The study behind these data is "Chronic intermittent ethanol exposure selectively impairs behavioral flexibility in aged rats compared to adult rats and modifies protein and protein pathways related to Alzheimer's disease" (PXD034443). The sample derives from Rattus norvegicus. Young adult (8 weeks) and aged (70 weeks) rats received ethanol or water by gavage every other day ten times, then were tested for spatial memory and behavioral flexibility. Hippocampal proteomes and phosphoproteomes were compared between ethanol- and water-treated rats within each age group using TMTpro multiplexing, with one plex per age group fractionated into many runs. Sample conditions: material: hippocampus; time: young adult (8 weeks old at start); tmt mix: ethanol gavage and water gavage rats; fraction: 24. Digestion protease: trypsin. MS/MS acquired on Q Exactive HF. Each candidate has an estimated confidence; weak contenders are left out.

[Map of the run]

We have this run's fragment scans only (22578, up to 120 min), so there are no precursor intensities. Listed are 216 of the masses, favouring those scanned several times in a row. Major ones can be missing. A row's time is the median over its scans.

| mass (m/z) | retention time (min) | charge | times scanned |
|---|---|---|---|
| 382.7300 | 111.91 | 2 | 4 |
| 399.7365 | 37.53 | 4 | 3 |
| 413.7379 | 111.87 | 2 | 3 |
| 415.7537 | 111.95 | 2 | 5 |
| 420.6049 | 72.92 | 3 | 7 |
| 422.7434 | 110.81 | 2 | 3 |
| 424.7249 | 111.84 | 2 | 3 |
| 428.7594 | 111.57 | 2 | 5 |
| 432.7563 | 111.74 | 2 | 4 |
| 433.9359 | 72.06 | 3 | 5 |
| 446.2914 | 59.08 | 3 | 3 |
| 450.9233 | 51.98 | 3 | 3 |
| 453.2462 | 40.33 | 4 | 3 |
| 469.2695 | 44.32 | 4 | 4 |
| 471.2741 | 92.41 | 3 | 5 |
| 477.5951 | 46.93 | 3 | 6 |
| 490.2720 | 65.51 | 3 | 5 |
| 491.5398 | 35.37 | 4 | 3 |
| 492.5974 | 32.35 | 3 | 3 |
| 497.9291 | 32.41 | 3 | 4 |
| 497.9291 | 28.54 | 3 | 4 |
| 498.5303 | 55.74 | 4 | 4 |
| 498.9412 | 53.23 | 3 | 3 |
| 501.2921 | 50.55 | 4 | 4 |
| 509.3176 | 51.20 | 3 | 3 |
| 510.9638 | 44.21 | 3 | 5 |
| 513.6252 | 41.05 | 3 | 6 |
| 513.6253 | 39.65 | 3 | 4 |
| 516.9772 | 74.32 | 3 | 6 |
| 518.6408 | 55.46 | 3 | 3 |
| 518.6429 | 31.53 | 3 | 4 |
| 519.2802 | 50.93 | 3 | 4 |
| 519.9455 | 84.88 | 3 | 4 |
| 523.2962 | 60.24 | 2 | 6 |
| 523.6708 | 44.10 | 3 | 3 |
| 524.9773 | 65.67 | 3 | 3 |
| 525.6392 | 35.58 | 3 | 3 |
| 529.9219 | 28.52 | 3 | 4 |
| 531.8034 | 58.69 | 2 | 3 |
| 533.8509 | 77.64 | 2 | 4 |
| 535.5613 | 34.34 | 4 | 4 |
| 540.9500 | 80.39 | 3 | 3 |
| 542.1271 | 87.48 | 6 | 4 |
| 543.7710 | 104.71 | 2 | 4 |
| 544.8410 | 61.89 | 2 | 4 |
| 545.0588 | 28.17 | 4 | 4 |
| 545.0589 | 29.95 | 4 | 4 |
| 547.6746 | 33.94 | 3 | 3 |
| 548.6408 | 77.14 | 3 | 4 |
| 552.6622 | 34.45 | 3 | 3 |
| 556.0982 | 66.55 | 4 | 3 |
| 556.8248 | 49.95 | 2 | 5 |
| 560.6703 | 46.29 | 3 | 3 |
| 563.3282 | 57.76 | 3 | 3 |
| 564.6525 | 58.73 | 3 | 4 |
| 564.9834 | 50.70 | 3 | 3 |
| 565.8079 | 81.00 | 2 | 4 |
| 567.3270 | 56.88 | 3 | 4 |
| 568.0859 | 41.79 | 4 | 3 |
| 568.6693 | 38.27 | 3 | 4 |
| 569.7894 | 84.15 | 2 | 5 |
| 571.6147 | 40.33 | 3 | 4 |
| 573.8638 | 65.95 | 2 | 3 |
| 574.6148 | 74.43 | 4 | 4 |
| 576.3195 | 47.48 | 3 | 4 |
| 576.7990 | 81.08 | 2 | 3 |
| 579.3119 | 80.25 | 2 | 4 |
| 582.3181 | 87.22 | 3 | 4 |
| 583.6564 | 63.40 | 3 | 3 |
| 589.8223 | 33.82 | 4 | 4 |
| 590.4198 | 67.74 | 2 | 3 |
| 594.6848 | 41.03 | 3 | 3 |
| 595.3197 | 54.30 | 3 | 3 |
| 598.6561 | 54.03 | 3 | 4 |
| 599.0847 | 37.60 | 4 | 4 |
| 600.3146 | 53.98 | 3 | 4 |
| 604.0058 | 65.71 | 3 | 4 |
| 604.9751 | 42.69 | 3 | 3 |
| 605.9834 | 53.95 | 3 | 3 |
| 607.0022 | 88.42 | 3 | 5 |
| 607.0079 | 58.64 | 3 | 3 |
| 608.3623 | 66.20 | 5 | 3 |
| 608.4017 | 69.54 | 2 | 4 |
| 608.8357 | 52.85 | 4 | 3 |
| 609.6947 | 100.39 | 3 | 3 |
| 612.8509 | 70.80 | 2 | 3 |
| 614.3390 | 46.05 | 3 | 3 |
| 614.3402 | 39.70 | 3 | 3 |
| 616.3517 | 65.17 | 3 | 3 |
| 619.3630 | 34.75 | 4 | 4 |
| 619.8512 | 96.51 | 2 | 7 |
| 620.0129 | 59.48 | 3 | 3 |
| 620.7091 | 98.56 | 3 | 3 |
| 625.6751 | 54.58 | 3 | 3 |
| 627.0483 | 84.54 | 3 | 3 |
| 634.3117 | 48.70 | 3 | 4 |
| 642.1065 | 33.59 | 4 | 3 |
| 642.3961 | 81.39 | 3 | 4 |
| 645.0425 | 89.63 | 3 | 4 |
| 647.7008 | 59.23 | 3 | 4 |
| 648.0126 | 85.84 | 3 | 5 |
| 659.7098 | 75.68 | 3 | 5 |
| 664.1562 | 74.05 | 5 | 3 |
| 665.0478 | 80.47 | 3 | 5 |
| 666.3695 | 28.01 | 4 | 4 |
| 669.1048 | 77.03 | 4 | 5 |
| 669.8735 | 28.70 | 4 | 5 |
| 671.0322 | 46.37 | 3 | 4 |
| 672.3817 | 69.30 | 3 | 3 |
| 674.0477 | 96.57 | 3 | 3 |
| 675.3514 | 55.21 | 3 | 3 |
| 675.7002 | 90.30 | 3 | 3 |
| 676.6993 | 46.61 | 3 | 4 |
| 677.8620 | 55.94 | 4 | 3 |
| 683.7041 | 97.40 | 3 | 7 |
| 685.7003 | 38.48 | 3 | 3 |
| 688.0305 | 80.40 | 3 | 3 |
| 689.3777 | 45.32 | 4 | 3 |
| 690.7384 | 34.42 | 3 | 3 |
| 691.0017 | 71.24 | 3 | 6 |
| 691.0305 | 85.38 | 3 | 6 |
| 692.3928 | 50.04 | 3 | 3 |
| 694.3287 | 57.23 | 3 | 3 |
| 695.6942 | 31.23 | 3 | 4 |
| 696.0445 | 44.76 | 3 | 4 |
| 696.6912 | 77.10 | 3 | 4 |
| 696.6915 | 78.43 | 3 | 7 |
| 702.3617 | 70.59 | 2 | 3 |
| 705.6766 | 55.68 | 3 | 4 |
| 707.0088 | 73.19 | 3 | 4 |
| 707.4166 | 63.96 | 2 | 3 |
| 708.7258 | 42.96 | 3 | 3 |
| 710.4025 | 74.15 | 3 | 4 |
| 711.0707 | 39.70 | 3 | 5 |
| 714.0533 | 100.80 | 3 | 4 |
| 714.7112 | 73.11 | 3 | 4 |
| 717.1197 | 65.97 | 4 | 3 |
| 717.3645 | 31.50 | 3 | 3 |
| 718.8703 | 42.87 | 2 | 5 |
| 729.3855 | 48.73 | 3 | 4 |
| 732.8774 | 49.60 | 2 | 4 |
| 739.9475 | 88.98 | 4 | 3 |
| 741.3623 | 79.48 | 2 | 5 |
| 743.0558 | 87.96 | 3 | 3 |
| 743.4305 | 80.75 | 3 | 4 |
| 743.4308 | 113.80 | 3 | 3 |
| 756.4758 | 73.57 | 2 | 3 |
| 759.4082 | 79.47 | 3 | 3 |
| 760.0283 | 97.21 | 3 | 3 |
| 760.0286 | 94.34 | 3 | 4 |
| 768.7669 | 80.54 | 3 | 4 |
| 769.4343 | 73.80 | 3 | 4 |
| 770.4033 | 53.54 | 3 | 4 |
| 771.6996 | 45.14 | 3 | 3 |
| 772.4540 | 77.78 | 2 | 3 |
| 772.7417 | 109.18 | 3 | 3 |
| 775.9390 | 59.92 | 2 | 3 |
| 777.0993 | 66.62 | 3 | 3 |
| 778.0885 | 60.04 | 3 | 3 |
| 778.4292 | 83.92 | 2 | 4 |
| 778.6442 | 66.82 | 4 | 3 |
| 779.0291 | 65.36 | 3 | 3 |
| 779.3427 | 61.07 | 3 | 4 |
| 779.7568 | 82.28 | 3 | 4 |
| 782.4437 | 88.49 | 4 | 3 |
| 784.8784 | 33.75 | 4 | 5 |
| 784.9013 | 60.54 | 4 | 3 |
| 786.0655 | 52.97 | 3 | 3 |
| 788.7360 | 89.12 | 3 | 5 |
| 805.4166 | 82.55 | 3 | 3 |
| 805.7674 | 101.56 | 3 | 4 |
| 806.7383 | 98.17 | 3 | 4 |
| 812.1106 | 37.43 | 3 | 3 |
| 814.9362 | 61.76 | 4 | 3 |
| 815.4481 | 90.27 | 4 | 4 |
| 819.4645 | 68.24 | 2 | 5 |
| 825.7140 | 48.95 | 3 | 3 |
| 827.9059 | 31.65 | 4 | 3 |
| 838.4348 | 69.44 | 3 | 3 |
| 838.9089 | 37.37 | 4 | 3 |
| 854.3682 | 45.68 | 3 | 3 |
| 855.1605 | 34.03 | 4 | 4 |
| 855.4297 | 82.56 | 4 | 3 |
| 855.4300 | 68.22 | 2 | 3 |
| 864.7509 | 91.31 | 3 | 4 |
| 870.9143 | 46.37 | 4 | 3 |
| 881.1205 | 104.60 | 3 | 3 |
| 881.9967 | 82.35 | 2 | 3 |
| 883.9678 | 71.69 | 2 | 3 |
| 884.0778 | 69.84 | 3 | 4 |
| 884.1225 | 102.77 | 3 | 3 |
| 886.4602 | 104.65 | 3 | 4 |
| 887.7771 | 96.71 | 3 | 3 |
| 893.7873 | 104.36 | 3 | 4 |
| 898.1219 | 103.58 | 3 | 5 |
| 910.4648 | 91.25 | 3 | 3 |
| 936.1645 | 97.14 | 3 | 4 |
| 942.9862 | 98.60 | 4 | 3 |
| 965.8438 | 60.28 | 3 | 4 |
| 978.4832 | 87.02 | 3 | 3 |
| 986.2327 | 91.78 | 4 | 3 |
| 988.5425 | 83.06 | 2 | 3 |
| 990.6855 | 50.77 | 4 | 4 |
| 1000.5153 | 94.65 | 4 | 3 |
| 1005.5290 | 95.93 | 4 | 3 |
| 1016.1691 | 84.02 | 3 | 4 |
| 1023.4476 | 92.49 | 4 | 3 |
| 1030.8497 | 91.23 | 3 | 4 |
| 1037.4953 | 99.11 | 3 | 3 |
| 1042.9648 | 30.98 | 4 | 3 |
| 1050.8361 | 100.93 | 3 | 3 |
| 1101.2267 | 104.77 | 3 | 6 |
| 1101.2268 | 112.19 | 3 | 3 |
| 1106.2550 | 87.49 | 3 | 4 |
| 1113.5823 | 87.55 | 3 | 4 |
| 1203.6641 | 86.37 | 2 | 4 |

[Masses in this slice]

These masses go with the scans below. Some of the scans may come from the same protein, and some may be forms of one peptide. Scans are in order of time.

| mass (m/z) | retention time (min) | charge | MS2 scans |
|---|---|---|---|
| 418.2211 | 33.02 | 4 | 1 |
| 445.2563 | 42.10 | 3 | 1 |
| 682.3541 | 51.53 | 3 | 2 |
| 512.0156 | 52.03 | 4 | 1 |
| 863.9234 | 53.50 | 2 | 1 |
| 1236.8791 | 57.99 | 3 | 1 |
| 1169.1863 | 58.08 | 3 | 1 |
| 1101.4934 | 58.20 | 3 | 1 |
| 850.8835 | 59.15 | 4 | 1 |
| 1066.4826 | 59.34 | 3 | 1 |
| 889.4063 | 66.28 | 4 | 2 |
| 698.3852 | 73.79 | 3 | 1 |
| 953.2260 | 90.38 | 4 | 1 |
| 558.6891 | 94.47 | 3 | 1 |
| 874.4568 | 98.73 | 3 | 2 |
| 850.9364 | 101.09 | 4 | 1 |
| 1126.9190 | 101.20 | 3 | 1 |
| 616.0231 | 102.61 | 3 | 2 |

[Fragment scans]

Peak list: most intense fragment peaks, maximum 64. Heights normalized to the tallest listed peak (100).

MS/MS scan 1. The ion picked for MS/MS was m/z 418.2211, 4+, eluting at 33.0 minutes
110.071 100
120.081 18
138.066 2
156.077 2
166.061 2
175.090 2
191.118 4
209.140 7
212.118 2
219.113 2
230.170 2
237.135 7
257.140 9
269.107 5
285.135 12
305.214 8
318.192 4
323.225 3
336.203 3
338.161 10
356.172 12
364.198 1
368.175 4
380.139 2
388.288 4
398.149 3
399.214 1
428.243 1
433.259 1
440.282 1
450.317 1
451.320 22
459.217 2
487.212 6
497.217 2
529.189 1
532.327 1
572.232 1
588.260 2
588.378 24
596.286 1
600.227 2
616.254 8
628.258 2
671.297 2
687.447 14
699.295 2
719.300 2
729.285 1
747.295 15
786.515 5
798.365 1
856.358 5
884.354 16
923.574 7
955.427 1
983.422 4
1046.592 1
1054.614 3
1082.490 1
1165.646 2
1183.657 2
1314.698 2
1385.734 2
Match: HFAMEMHVVHK(+304.21) - firm, 99%
Explained peaks: 110.071 = H immonium; 120.081 = F immonium; 191.118 = FA-CO internal; 209.140 = HV-CO internal; 219.113 = FA internal; 237.135 = HV internal; 257.140 = a2+; 269.107 = MH internal; 285.135 = b2+; 305.214 = cleaved tag; 336.203 = HVV internal; 338.161 = b3-H2O+; 356.172 = b3+; 368.175 = MHV internal; 380.139 = EMH-H2O internal; 398.149 = EMH internal; 451.320 = y1+; 459.217 = a4+; 487.212 = b4+; 497.217 = EMHV internal; 529.189 = MEMH internal; 588.260 = a5+; 588.378 = y2+; 616.254 = b5+; 687.447 = y3+; 719.300 = a6+; 729.285 = b6-H2O+; 747.295 = b6+; 786.515 = y4+; 856.358 = a7+; 884.354 = b7+; 923.574 = y5+; 955.427 = a8+; 983.422 = b8+; 1054.614 = y6+; 1082.490 = b9+; 1165.646 = y7-H2O+; 1183.657 = y7+; 1314.698 = y8+; 1385.734 = y9+

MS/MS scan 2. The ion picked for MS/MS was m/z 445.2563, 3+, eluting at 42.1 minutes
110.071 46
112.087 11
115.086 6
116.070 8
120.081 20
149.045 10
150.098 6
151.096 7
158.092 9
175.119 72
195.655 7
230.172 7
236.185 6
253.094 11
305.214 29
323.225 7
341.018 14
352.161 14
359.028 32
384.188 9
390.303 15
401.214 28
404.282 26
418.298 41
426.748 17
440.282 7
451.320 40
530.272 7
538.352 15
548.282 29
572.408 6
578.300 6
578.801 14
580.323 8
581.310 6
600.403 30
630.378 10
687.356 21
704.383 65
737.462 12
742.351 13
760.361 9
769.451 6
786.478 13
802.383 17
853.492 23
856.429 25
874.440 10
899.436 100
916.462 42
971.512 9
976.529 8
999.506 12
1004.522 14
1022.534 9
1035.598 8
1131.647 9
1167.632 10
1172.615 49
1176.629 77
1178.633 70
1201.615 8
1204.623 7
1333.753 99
Match: (+304.21)-IPDRFPER - firm, 99%
Explained peaks: 112.087 = R-NH3 immonium; 120.081 = F immonium; 158.092 = y1-NH3+; 175.119 = y1+; 305.214 = cleaved tag; 384.188 = y3-NH3+; 390.303 = a1+; 401.214 = y3+; 418.298 = b1+; 530.272 = y4-H2O+; 548.282 = y4+; 580.323 = b7++; 630.378 = b3+; 687.356 = y5-NH3+; 704.383 = y5+; 742.351 = PDRFPE internal; 769.451 = b4-NH3+; 786.478 = b4+; 802.383 = y6-NH3+; 899.436 = y7-NH3+; 916.462 = y7+; 1333.753 = parent+

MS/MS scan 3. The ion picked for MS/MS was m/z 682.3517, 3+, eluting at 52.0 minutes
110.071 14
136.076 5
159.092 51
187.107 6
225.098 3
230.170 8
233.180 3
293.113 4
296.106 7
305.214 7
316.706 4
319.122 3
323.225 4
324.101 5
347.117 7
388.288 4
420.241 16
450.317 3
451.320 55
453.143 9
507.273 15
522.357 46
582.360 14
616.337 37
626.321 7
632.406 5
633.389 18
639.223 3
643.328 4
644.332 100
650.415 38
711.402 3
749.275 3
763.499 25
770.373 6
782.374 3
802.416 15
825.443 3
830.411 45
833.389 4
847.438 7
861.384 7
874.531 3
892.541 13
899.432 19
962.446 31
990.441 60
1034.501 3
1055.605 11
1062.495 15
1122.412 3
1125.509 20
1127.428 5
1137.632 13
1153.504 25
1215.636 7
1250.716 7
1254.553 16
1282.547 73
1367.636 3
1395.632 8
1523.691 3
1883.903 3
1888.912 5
Match: (+304.21)-DSHWC(+57.02)YEIQAK(+304.21) - firm, 99%
Explained peaks: 110.071 = H immonium; 136.076 = Y immonium; 159.092 = W immonium; 225.098 = SH internal; 293.113 = YE internal; 296.106 = C(+57.02)Y-CO internal; 305.214 = cleaved tag; 319.122 = WC(+57.02)-CO internal; 324.101 = C(+57.02)Y internal; 347.117 = WC(+57.02) internal; 420.241 = b1+; 451.320 = y1+; 453.143 = C(+57.02)YE internal; 507.273 = b2+; 522.357 = y2+; 616.337 = a3+; 626.321 = b3-H2O+; 632.406 = y3-H2O+; 633.389 = y3-NH3+; 639.223 = WC(+57.02)YE internal; 644.332 = b3+; 650.415 = y3+; 763.499 = y4+; 802.416 = a4+; 830.411 = b4+; 874.531 = y5-H2O+; 892.541 = y5+; 962.446 = a5+; 990.441 = b5+; 1055.605 = y6+; 1125.509 = a6+; 1153.504 = b6+; 1215.636 = y7+; 1254.553 = a7+; 1282.547 = b7+; 1367.636 = a8+; 1395.632 = b8+; 1523.691 = b9+

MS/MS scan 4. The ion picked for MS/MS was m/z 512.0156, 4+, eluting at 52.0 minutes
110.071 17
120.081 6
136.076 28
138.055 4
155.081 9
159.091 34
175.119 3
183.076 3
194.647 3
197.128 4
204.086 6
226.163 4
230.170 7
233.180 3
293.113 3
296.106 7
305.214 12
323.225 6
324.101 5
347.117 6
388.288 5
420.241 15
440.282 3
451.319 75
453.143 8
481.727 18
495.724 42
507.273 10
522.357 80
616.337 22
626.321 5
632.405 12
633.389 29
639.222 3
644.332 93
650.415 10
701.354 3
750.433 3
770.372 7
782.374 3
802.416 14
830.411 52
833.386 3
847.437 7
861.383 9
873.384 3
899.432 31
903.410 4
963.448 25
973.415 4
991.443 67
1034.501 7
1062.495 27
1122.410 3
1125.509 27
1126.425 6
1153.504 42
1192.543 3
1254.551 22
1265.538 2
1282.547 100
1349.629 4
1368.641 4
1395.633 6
Same neutral mass as scan 3, at another charge and at about the same time. Recurring here: scan 3's b3+, b4+, b6+, b7+, b8+, y1+, y2+ and y3+.
Match: (+304.21)-DSHWC(+57.02)YEIQAK(+304.21) - firm, 99%
Explained peaks: 110.071 = H immonium; 136.076 = Y immonium; 159.091 = W immonium; 226.163 = y1++; 293.113 = YE internal; 296.106 = C(+57.02)Y-CO internal; 305.214 = cleaved tag; 324.101 = C(+57.02)Y internal; 347.117 = WC(+57.02) internal; 420.241 = b1+; 451.319 = y1+; 453.143 = C(+57.02)YE internal; 495.724 = b5++; 507.273 = b2+; 522.357 = y2+; 616.337 = a3+; 626.321 = b3-H2O+; 632.405 = y3-H2O+; 633.389 = y3-NH3+; 639.222 = WC(+57.02)YE internal; 644.332 = b3+; 650.415 = y3+; 701.354 = y8++; 802.416 = a4+; 830.411 = b4+; 1125.509 = a6+; 1153.504 = b6+; 1254.551 = a7+; 1282.547 = b7+; 1395.633 = b8+

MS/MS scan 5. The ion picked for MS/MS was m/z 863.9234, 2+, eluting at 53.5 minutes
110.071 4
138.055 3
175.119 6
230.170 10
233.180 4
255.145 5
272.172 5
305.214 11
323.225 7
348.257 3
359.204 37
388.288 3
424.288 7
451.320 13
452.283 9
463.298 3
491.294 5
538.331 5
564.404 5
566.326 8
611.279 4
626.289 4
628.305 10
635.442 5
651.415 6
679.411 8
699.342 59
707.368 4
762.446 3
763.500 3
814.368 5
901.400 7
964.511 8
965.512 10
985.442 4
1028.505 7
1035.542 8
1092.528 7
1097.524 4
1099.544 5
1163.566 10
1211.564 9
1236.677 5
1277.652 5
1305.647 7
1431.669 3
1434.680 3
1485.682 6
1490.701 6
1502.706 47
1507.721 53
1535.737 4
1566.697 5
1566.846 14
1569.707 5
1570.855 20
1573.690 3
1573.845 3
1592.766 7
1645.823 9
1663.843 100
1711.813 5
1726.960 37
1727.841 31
Match: (+304.21)-FNLM(+15.99)SDAPGDSPR - firm, 99%
Explained peaks: 175.119 = y1+; 255.145 = y2-NH3+; 272.172 = y2+; 305.214 = cleaved tag; 359.204 = y3+; 424.288 = a1+; 452.283 = b1+; 538.331 = a2+; 566.326 = b2+; 611.279 = y6-NH3+; 628.305 = y6+; 651.415 = a3+; 679.411 = b3+; 699.342 = y7+; 762.446 = b4-CH4SO+; 814.368 = y8+; 901.400 = y9+; 964.511 = b6-CH4SO+; 1028.505 = b6+; 1035.542 = b7-CH4SO+; 1097.524 = y11-CH4SO+; 1099.544 = b7+; 1211.564 = y12-CH4SO+

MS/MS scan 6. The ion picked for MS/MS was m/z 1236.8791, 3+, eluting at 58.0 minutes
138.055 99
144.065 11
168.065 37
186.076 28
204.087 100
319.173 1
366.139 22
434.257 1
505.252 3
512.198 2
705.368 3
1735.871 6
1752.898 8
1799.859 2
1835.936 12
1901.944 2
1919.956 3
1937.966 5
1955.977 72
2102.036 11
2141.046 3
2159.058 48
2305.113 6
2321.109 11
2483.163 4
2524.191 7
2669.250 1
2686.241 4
Match: (+304.21)-ETWNNVTVWGSR plus an N-glycan near 1956 Da; its composition is open - good, 90%
Explained peaks: 138.055 = ox HexNAc fragment; 144.065 = ox HexNAc fragment; 168.065 = ox HexNAc-2H2O; 186.076 = ox HexNAc-H2O; 204.087 = ox HexNAc; 319.173 = y3+; 366.139 = ox HexHexNAc; 434.257 = b1+; 505.252 = y4+; 512.198 = ox HexHexNAcFuc; 705.368 = y6+; 1752.898 = Y0+; 1955.977 = Y1+; 2102.036 = Y1+Fuc+; 2159.058 = Y2+; 2305.113 = Y2+Fuc+; 2321.109 = Y3+; 2483.163 = Y4+

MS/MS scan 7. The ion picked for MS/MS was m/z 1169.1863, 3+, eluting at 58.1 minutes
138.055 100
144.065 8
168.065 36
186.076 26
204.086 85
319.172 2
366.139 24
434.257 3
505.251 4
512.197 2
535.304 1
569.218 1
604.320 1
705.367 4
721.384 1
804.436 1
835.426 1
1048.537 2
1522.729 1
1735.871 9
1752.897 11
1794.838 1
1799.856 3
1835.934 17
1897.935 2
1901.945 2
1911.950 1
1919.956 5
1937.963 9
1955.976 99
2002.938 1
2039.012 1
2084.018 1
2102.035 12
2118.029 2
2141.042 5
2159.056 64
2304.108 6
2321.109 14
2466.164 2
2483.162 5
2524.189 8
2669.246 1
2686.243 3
Match: (+304.21)-ETWNNVTVWGSR plus an N-glycan near 1753 Da; its composition is open - good, 90%
Explained peaks: 138.055 = ox HexNAc fragment; 144.065 = ox HexNAc fragment; 168.065 = ox HexNAc-2H2O; 186.076 = ox HexNAc-H2O; 204.086 = ox HexNAc; 319.172 = y3+; 366.139 = ox HexHexNAc; 434.257 = b1+; 505.251 = y4+; 512.197 = ox HexHexNAcFuc; 535.304 = b2+; 604.320 = y5+; 705.367 = y6+; 721.384 = b3+; 804.436 = y7+; 835.426 = b4+; 1048.537 = b6+; 1752.897 = Y0+; 1955.976 = Y1+; 2102.035 = Y1+Fuc+; 2159.056 = Y2+; 2321.109 = Y3+; 2483.162 = Y4+

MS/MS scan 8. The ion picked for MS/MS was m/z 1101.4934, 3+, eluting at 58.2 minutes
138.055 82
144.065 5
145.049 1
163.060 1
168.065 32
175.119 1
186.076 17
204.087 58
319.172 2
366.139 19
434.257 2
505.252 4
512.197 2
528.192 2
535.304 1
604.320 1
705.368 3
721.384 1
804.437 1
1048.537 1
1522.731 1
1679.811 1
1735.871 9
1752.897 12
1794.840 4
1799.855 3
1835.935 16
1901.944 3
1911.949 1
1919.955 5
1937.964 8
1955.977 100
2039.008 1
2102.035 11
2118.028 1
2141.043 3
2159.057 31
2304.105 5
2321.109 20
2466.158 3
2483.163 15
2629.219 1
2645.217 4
Match: (+304.21)-ETWNNVTVWGSR carrying about 1550 Da of N-glycan of unsettled composition - good, 90%
Explained peaks: 138.055 = ox HexNAc fragment; 144.065 = ox HexNAc fragment; 168.065 = ox HexNAc-2H2O; 175.119 = y1+; 186.076 = ox HexNAc-H2O; 204.087 = ox HexNAc; 319.172 = y3+; 366.139 = ox HexHexNAc; 434.257 = b1+; 505.252 = y4+; 512.197 = ox HexHexNAcFuc; 528.192 = ox Hex2HexNAc; 535.304 = b2+; 604.320 = y5+; 705.368 = y6+; 721.384 = b3+; 804.437 = y7+; 1048.537 = b6+; 1752.897 = Y0+; 1955.977 = Y1+; 2102.035 = Y1+Fuc+; 2159.057 = Y2+; 2321.109 = Y3+; 2483.163 = Y4+; 2645.217 = Y5+

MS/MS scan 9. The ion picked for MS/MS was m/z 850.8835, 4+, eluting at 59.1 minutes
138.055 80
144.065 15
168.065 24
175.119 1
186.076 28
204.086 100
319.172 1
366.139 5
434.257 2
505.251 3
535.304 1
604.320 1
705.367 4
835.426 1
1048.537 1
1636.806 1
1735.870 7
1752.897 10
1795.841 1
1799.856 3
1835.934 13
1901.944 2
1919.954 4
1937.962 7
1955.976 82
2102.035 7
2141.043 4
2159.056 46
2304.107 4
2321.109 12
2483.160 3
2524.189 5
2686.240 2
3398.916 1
Match: (+304.21)-ETWNN(+1647.61)VTVWGSR - good, 90%
Explained peaks: 138.055 = ox HexNAc fragment; 144.065 = ox HexNAc fragment; 168.065 = ox HexNAc-2H2O; 175.119 = y1+; 186.076 = ox HexNAc-H2O; 204.086 = ox HexNAc; 319.172 = y3+; 366.139 = ox HexHexNAc; 434.257 = b1+; 505.251 = y4+; 535.304 = b2+; 604.320 = y5+; 705.367 = y6+; 835.426 = b4+; 1048.537 = b6+; 1752.897 = Y0+; 1955.976 = Y1+; 2102.035 = Y1+Fuc+; 2159.056 = Y2+; 2321.109 = Y3+; 2483.160 = Y4+

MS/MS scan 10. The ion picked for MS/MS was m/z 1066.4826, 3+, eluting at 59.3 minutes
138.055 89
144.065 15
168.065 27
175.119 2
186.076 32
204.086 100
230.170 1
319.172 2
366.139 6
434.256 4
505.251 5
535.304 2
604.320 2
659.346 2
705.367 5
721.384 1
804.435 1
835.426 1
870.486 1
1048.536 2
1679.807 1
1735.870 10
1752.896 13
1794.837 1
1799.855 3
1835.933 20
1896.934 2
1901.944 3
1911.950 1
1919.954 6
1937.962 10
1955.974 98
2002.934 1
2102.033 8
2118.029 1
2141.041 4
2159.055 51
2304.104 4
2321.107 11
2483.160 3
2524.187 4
Match: (+304.21)-ETWNN(+1444.53)VTVWGSR - good, 90%
Explained peaks: 138.055 = ox HexNAc fragment; 144.065 = ox HexNAc fragment; 168.065 = ox HexNAc-2H2O; 175.119 = y1+; 186.076 = ox HexNAc-H2O; 204.086 = ox HexNAc; 319.172 = y3+; 366.139 = ox HexHexNAc; 434.256 = b1+; 505.251 = y4+; 535.304 = b2+; 604.320 = y5+; 705.367 = y6+; 721.384 = b3+; 804.435 = y7+; 835.426 = b4+; 1048.536 = b6+; 1752.896 = Y0+; 1955.974 = Y1+; 2102.033 = Y1+Fuc+; 2159.055 = Y2+; 2321.107 = Y3+; 2483.160 = Y4+

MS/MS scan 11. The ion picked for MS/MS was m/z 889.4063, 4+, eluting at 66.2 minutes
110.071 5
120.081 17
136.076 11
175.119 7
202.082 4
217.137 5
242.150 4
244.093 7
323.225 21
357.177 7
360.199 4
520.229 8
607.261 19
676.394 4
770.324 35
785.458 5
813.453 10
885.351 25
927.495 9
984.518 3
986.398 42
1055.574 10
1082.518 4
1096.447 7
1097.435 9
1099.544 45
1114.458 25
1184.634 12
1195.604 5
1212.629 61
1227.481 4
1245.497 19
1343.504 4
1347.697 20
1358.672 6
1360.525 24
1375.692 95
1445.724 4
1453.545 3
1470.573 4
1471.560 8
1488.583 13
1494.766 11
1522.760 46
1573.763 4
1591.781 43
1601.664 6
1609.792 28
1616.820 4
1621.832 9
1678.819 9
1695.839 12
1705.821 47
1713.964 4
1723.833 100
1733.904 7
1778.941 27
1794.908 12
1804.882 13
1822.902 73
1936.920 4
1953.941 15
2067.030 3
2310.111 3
Match: (+304.21)-VSQGHNGDLYFSNVMLQDMQTDYSC(+57.02)NAR - firm, 99%
Explained peaks: 110.071 = H immonium; 120.081 = F immonium; 136.076 = Y immonium; 175.119 = y1+; 202.082 = SN internal; 242.150 = LQ internal; 244.093 = QD internal; 357.177 = LQD internal; 360.199 = y3+; 520.229 = y4+; 607.261 = y5+; 676.394 = b4+; 770.324 = y6+; 785.458 = a5+; 813.453 = b5+; 885.351 = y7+; 927.495 = b6+; 984.518 = b7+; 986.398 = y8+; 1082.518 = b8-NH3+; 1096.447 = y9-H2O+; 1097.435 = y9-NH3+; 1099.544 = b8+; 1114.458 = y9+; 1184.634 = a9+; 1195.604 = b9-NH3+; 1212.629 = b9+; 1227.481 = y10-H2O+; 1245.497 = y10+; 1343.504 = y11-NH3+; 1347.697 = a10+; 1358.672 = b10-NH3+; 1360.525 = y11+; 1375.692 = b10+; 1470.573 = y12-H2O+; 1471.560 = y12-NH3+; 1488.583 = y12+; 1494.766 = a11+; 1522.760 = b11+; 1591.781 = b12-H2O+; 1601.664 = y13+; 1609.792 = b12+; 1695.839 = a13+; 1705.821 = b13-H2O+; 1723.833 = b13+; 1794.908 = a14+; 1804.882 = b14-H2O+; 1822.902 = b14+; 1936.920 = b15-NH3+; 1953.941 = b15+; 2067.030 = b16+; 2310.111 = b18+

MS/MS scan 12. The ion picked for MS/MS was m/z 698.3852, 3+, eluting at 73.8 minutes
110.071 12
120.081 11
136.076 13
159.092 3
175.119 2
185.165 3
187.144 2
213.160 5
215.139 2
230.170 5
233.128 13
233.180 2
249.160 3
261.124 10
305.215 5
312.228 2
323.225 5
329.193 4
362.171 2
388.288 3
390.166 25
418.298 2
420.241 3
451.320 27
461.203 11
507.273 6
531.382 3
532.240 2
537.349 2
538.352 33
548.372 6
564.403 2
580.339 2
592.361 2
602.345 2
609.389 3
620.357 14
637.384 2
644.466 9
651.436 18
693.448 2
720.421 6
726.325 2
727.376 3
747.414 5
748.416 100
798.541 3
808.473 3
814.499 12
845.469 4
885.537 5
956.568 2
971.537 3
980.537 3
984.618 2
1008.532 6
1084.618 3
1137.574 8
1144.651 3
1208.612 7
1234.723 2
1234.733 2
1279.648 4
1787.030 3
Match: (+304.21)-DSLQPYEAAYLSK(+304.21) - firm, 99%
Explained peaks: 136.076 = Y immonium; 233.128 = PY-CO internal; 261.124 = PY internal; 305.215 = cleaved tag; 390.166 = PYE internal; 420.241 = b1+; 451.320 = y1+; 461.203 = PYEA internal; 507.273 = b2+; 532.240 = PYEAA internal; 538.352 = y2+; 592.361 = a3+; 602.345 = b3-H2O+; 620.357 = b3+; 651.436 = y3+; 720.421 = a4+; 748.416 = b4+; 814.499 = y4+; 845.469 = b5+; 885.537 = y5+; 956.568 = y6+; 980.537 = a6+; 1008.532 = b6+; 1137.574 = b7+; 1208.612 = b8+; 1279.648 = b9+

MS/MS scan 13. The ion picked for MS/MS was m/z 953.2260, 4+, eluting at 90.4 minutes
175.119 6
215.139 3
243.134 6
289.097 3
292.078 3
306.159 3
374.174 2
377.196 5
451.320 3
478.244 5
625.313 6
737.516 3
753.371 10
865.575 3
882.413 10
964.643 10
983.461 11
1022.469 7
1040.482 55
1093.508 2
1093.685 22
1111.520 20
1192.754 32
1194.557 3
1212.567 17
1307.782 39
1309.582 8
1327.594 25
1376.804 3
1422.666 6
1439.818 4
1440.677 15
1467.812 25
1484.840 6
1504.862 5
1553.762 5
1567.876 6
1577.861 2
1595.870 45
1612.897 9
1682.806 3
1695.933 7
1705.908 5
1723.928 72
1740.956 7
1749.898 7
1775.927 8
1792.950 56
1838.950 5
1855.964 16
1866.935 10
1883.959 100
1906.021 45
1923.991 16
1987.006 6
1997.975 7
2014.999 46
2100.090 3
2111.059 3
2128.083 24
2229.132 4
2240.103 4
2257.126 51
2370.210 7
Match: (+304.21)-K(+304.21)QVEVDC(+57.02)QQC(+57.02)MLEILDTAGTEQFTAMR - firm, 99%
Explained peaks: 175.119 = y1+; 215.139 = LE-CO internal; 243.134 = LE internal; 289.097 = C(+57.02)Q internal; 292.078 = C(+57.02)M internal; 306.159 = y2+; 374.174 = MLE internal; 377.196 = y3+; 478.244 = y4+; 625.313 = y5+; 737.516 = b1+; 753.371 = y6+; 865.575 = b2+; 882.413 = y7+; 964.643 = b3+; 983.461 = y8+; 1022.469 = y9-H2O+; 1040.482 = y9+; 1093.508 = y10-H2O+; 1093.685 = b4+; 1111.520 = y10+; 1192.754 = b5+; 1194.557 = y11-H2O+; 1212.567 = y11+; 1307.782 = b6+; 1309.582 = y22++; 1327.594 = y12+; 1422.666 = y13-H2O+; 1439.818 = a7+; 1440.677 = y13+; 1467.812 = b7+; 1553.762 = y14+; 1567.876 = a8+; 1577.861 = b8-H2O+; 1595.870 = b8+; 1682.806 = y15+; 1695.933 = a9+; 1705.908 = b9-H2O+; 1723.928 = b9+; 1855.964 = a10+; 1866.935 = b10-NH3+; 1883.959 = b10+; 1987.006 = a11+; 1997.975 = b11-NH3+; 2014.999 = b11+; 2100.090 = a12+; 2111.059 = b12-NH3+; 2128.083 = b12+; 2229.132 = a13+; 2240.103 = b13-NH3+; 2257.126 = b13+; 2370.210 = b14+

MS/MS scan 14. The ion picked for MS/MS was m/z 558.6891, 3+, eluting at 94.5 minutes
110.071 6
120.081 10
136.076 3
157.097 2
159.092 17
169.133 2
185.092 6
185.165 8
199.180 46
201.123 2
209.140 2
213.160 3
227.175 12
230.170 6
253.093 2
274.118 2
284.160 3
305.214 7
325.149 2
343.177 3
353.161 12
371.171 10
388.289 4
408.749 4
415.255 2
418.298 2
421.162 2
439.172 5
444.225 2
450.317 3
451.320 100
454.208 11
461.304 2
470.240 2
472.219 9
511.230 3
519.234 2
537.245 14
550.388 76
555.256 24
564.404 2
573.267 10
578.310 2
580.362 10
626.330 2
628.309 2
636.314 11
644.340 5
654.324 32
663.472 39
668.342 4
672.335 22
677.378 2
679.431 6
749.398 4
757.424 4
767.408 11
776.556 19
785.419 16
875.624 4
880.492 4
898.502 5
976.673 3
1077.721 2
Match: LIPSWTTVILVK(+304.21) - firm, 99%
Explained peaks: 157.097 = PS-CO internal; 159.092 = W immonium; 185.092 = PS internal; 185.165 = VI-CO internal; 199.180 = a2+; 201.123 = TV internal; 213.160 = VI internal; 227.175 = b2+; 274.118 = SW internal; 305.214 = cleaved tag; 353.161 = PSW-H2O internal; 371.171 = PSW internal; 415.255 = TTVI internal; 451.320 = y1+; 472.219 = PSWT internal; 550.388 = y2+; 573.267 = PSWTT internal; 663.472 = y3+; 672.335 = PSWTTV internal; 776.556 = y4+; 875.624 = y5+; 880.492 = b8-H2O+; 898.502 = b8+; 976.673 = y6+; 1077.721 = y7+

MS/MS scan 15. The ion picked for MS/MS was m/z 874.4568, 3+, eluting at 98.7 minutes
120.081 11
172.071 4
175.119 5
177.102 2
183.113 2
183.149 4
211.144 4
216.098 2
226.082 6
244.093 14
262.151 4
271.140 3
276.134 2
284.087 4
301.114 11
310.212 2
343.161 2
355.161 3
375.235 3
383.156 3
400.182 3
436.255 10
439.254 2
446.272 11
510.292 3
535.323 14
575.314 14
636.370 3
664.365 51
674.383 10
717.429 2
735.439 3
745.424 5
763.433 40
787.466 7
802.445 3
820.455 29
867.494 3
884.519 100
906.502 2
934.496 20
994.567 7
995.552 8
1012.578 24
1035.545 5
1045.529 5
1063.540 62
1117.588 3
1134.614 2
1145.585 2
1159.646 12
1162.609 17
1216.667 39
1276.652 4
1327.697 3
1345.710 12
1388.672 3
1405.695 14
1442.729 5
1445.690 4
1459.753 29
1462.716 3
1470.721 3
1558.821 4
Match: (+304.21)-MVEVGNEVNEGFQPLVEALSR - firm, 99%
Explained peaks: 120.081 = F immonium; 172.071 = GN internal; 175.119 = y1+; 183.149 = PL-CO internal; 211.144 = PL internal; 216.098 = NE-CO internal; 226.082 = NE-H2O internal; 244.093 = NE internal; 262.151 = y2+; 271.140 = VGN internal; 276.134 = FQ internal; 301.114 = GNE internal; 310.212 = PLV internal; 343.161 = NEV internal; 375.235 = y3+; 400.182 = EVGN internal; 436.255 = b1+; 439.254 = PLVE internal; 446.272 = y4+; 510.292 = PLVEA internal; 535.323 = b2+; 575.314 = y5+; 636.370 = a3+; 664.365 = b3+; 674.383 = y6+; 735.439 = a4+; 745.424 = b4-H2O+; 763.433 = b4+; 787.466 = y7+; 802.445 = b5-H2O+; 820.455 = b5+; 867.494 = y8-NH3+; 884.519 = y8+; 906.502 = a6+; 934.496 = b6+; 994.567 = y9-H2O+; 995.552 = y9-NH3+; 1012.578 = y9+; 1035.545 = a7+; 1045.529 = b7-H2O+; 1063.540 = b7+; 1134.614 = a8+; 1145.585 = b8-NH3+; 1159.646 = y10+; 1162.609 = b8+; 1216.667 = y11+; 1276.652 = b9+; 1327.697 = y12-H2O+; 1345.710 = y12+; 1388.672 = b10-NH3+; 1405.695 = b10+; 1442.729 = y13-NH3+; 1445.690 = b11-NH3+; 1459.753 = y13+; 1462.716 = b11+; 1558.821 = y14+

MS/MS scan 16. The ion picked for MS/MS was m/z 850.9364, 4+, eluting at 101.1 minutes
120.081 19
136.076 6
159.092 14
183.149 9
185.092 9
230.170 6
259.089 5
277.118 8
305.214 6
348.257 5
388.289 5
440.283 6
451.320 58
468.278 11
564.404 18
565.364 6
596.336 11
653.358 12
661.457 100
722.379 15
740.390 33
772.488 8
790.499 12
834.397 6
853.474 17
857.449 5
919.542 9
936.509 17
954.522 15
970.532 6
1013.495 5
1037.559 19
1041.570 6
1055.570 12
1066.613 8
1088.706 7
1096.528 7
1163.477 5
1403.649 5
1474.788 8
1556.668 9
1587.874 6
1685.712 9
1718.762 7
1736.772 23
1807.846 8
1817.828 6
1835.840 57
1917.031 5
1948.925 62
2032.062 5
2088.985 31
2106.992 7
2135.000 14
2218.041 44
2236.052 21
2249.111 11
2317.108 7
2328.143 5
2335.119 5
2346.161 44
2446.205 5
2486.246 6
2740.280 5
Match: (+304.21)-YQGSLTTPGC(+57.02)DETVIWTVFEEPIK(+304.21) with a sodium ion in place of a proton (+21.982 Da); the site is not settled - good, 90%
Explained peaks: 120.081 = F immonium; 136.076 = Y immonium; 159.092 = W immonium; 277.118 = FE internal; 305.214 = cleaved tag; 440.283 = a1+; 451.320 = y1+; 468.278 = b1+; 564.404 = y2+; 596.336 = b2+; 653.358 = b3+; 661.457 = y3+; 722.379 = b4-H2O+; 740.390 = b4+; 772.488 = y4-H2O+; 790.499 = y4+; 853.474 = b5+; 919.542 = y5+; 936.509 = b6-H2O+; 954.522 = b6+; 1037.559 = b7-H2O+; 1055.570 = b7+; 1066.613 = y6+; 1718.762 = b13-H2O+; 1736.772 = b13+; 1807.846 = a14+; 1817.828 = b14-H2O+; 1835.840 = b14+; 1948.925 = b15+; 2032.062 = y14+; 2135.000 = b16+; 2218.041 = b17-H2O+; 2236.052 = b17+; 2249.111 = y16+; 2317.108 = b18-H2O+; 2328.143 = y17-H2O+; 2335.119 = b18+; 2346.161 = y17+; 2740.280 = b21+

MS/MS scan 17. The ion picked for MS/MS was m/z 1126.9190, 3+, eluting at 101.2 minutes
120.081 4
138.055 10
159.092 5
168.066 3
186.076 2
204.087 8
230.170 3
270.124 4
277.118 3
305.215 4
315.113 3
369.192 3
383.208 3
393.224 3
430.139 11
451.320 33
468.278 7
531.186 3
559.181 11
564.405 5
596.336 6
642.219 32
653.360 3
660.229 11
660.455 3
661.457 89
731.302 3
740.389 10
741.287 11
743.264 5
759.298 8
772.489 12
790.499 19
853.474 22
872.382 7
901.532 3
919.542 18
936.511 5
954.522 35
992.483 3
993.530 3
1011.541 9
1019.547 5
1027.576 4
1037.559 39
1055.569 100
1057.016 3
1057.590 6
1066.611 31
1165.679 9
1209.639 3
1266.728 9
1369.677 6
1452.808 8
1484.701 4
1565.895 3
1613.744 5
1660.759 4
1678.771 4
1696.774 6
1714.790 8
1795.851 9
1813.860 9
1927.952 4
Compared with scan 16, the neutral mass is about 21.98 Da lighter. Shared peaks include scan 16's b6+, b7+, y1+, y2+, y3+, y4+, y5+ and y6+. Shifted by that mass: scan 16's b13+ to 1714.790, b14+ to 1813.860.
Match: (+304.21)-YQGSLTTPGC(+57.02)DETVIWTVFEEPIK(+304.21) - firm, 99%
Explained peaks: 120.081 = F immonium; 159.092 = W immonium; 277.118 = FE internal; 305.215 = cleaved tag; 315.113 = PGC(+57.02) internal; 430.139 = PGC(+57.02)D internal; 451.320 = y1+; 468.278 = b1+; 559.181 = PGC(+57.02)DE internal; 564.405 = y2+; 596.336 = b2+; 653.360 = b3+; 660.229 = PGC(+57.02)DET internal; 661.457 = y3+; 740.389 = b4+; 772.489 = y4-H2O+; 790.499 = y4+; 853.474 = b5+; 901.532 = y5-H2O+; 919.542 = y5+; 936.511 = b6-H2O+; 954.522 = b6+; 1027.576 = a7+; 1037.559 = b7-H2O+; 1055.569 = b7+; 1066.611 = y6+; 1165.679 = y7+; 1209.639 = b9+; 1266.728 = y8+; 1369.677 = b10+; 1452.808 = y9+; 1484.701 = b11+; 1565.895 = y10+; 1613.744 = b12+; 1696.774 = b13-H2O+; 1714.790 = b13+; 1795.851 = b14-H2O+; 1813.860 = b14+

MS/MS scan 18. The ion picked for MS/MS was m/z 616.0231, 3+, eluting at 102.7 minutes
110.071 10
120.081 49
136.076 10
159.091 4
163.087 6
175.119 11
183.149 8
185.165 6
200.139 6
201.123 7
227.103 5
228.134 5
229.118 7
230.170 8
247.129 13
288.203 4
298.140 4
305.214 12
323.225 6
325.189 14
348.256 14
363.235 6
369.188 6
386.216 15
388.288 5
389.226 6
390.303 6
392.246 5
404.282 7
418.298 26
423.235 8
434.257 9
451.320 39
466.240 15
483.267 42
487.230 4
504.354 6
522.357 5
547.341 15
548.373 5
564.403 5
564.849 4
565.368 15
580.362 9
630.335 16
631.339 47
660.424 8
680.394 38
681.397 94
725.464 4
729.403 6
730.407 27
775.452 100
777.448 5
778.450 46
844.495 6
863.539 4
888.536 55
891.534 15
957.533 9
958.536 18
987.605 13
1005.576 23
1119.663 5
Match: (+304.21)-LFDPINLVFPPGGR - firm, 99%
Explained peaks: 120.081 = F immonium; 175.119 = y1+; 305.214 = cleaved tag; 325.189 = PIN internal; 369.188 = y4-NH3+; 386.216 = y4+; 390.303 = a1+; 418.298 = b1+; 466.240 = y5-NH3+; 483.267 = y5+; 565.368 = b2+; 630.335 = y6+; 680.394 = b3+; 729.403 = y7+; 777.448 = b4+

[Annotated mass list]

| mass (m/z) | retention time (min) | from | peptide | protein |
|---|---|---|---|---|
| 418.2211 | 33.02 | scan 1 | HFAMEMHVVHK(+304.21) | Ca4 |
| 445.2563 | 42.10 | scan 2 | (+304.21)-IPDRFPER | Kctd16 |
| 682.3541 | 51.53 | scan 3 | (+304.21)-DSHWC(+57.02)YEIQAK(+304.21) | Ca4 |
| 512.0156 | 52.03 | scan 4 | (+304.21)-DSHWC(+57.02)YEIQAK(+304.21) | Ca4 |
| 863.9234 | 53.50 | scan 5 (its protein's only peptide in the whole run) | (+304.21)-FNLM(+15.99)SDAPGDSPR | Pcdh1 (rests on one peptide) |
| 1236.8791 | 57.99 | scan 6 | (+304.21)-ETWNNVTVWGSR plus an N-glycan near 1956 Da; its composition is open | Nfasc |
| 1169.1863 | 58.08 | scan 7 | (+304.21)-ETWNNVTVWGSR carrying about 1753 Da of N-glycan of unsettled composition | Nfasc |
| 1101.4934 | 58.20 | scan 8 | (+304.21)-ETWNNVTVWGSR carrying about 1550 Da of N-glycan of unsettled composition | Nfasc |
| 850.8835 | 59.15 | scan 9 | (+304.21)-ETWNN(+1647.61)VTVWGSR | Nfasc |
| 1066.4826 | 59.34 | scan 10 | (+304.21)-ETWNN(+1444.53)VTVWGSR | Nfasc |
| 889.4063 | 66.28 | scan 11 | (+304.21)-VSQGHNGDLYFSNVMLQDMQTDYSC(+57.02)NAR | Nfasc |
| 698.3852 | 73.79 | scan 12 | (+304.21)-DSLQPYEAAYLSK(+304.21) | Cog5 |
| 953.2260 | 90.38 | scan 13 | (+304.21)-K(+304.21)QVEVDC(+57.02)QQC(+57.02)MLEILDTAGTEQFTAMR | Rap1a |
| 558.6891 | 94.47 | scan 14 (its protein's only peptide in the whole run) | LIPSWTTVILVK(+304.21) | Camkk1 (rests on one peptide) |
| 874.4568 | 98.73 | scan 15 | (+304.21)-MVEVGNEVNEGFQPLVEALSR | Ca4 |
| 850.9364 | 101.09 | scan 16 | (+304.21)-YQGSLTTPGC(+57.02)DETVIWTVFEEPIK(+304.21) with a sodium ion in place of a proton (+21.982 Da) (unlocalised) | Ca4 |
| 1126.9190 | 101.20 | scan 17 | (+304.21)-YQGSLTTPGC(+57.02)DETVIWTVFEEPIK(+304.21) | Ca4 |
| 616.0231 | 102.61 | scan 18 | (+304.21)-LFDPINLVFPPGGR | Cog5 |

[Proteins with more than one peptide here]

- Scans 1, 3, 4, 15, 16 and 17: 4 peptides of Carbonic anhydrase 4 (Ca4, P48284). These scans cover residues 19-29, 133-143, 166-186 and 217-240 of its 309 residues.
- Scans 6, 7, 8, 9, 10 and 11: 2 peptides of Neurofascin (Nfasc, P97685). These scans cover residues 189-216 and 774-785 of its 1240 residues.
- Scans 12 and 18: 2 peptides of Conserved oligomeric Golgi complex subunit 5 (Cog5, A0A8I6G993). These scans cover residues 445-457 and 462-475 of its 856 residues.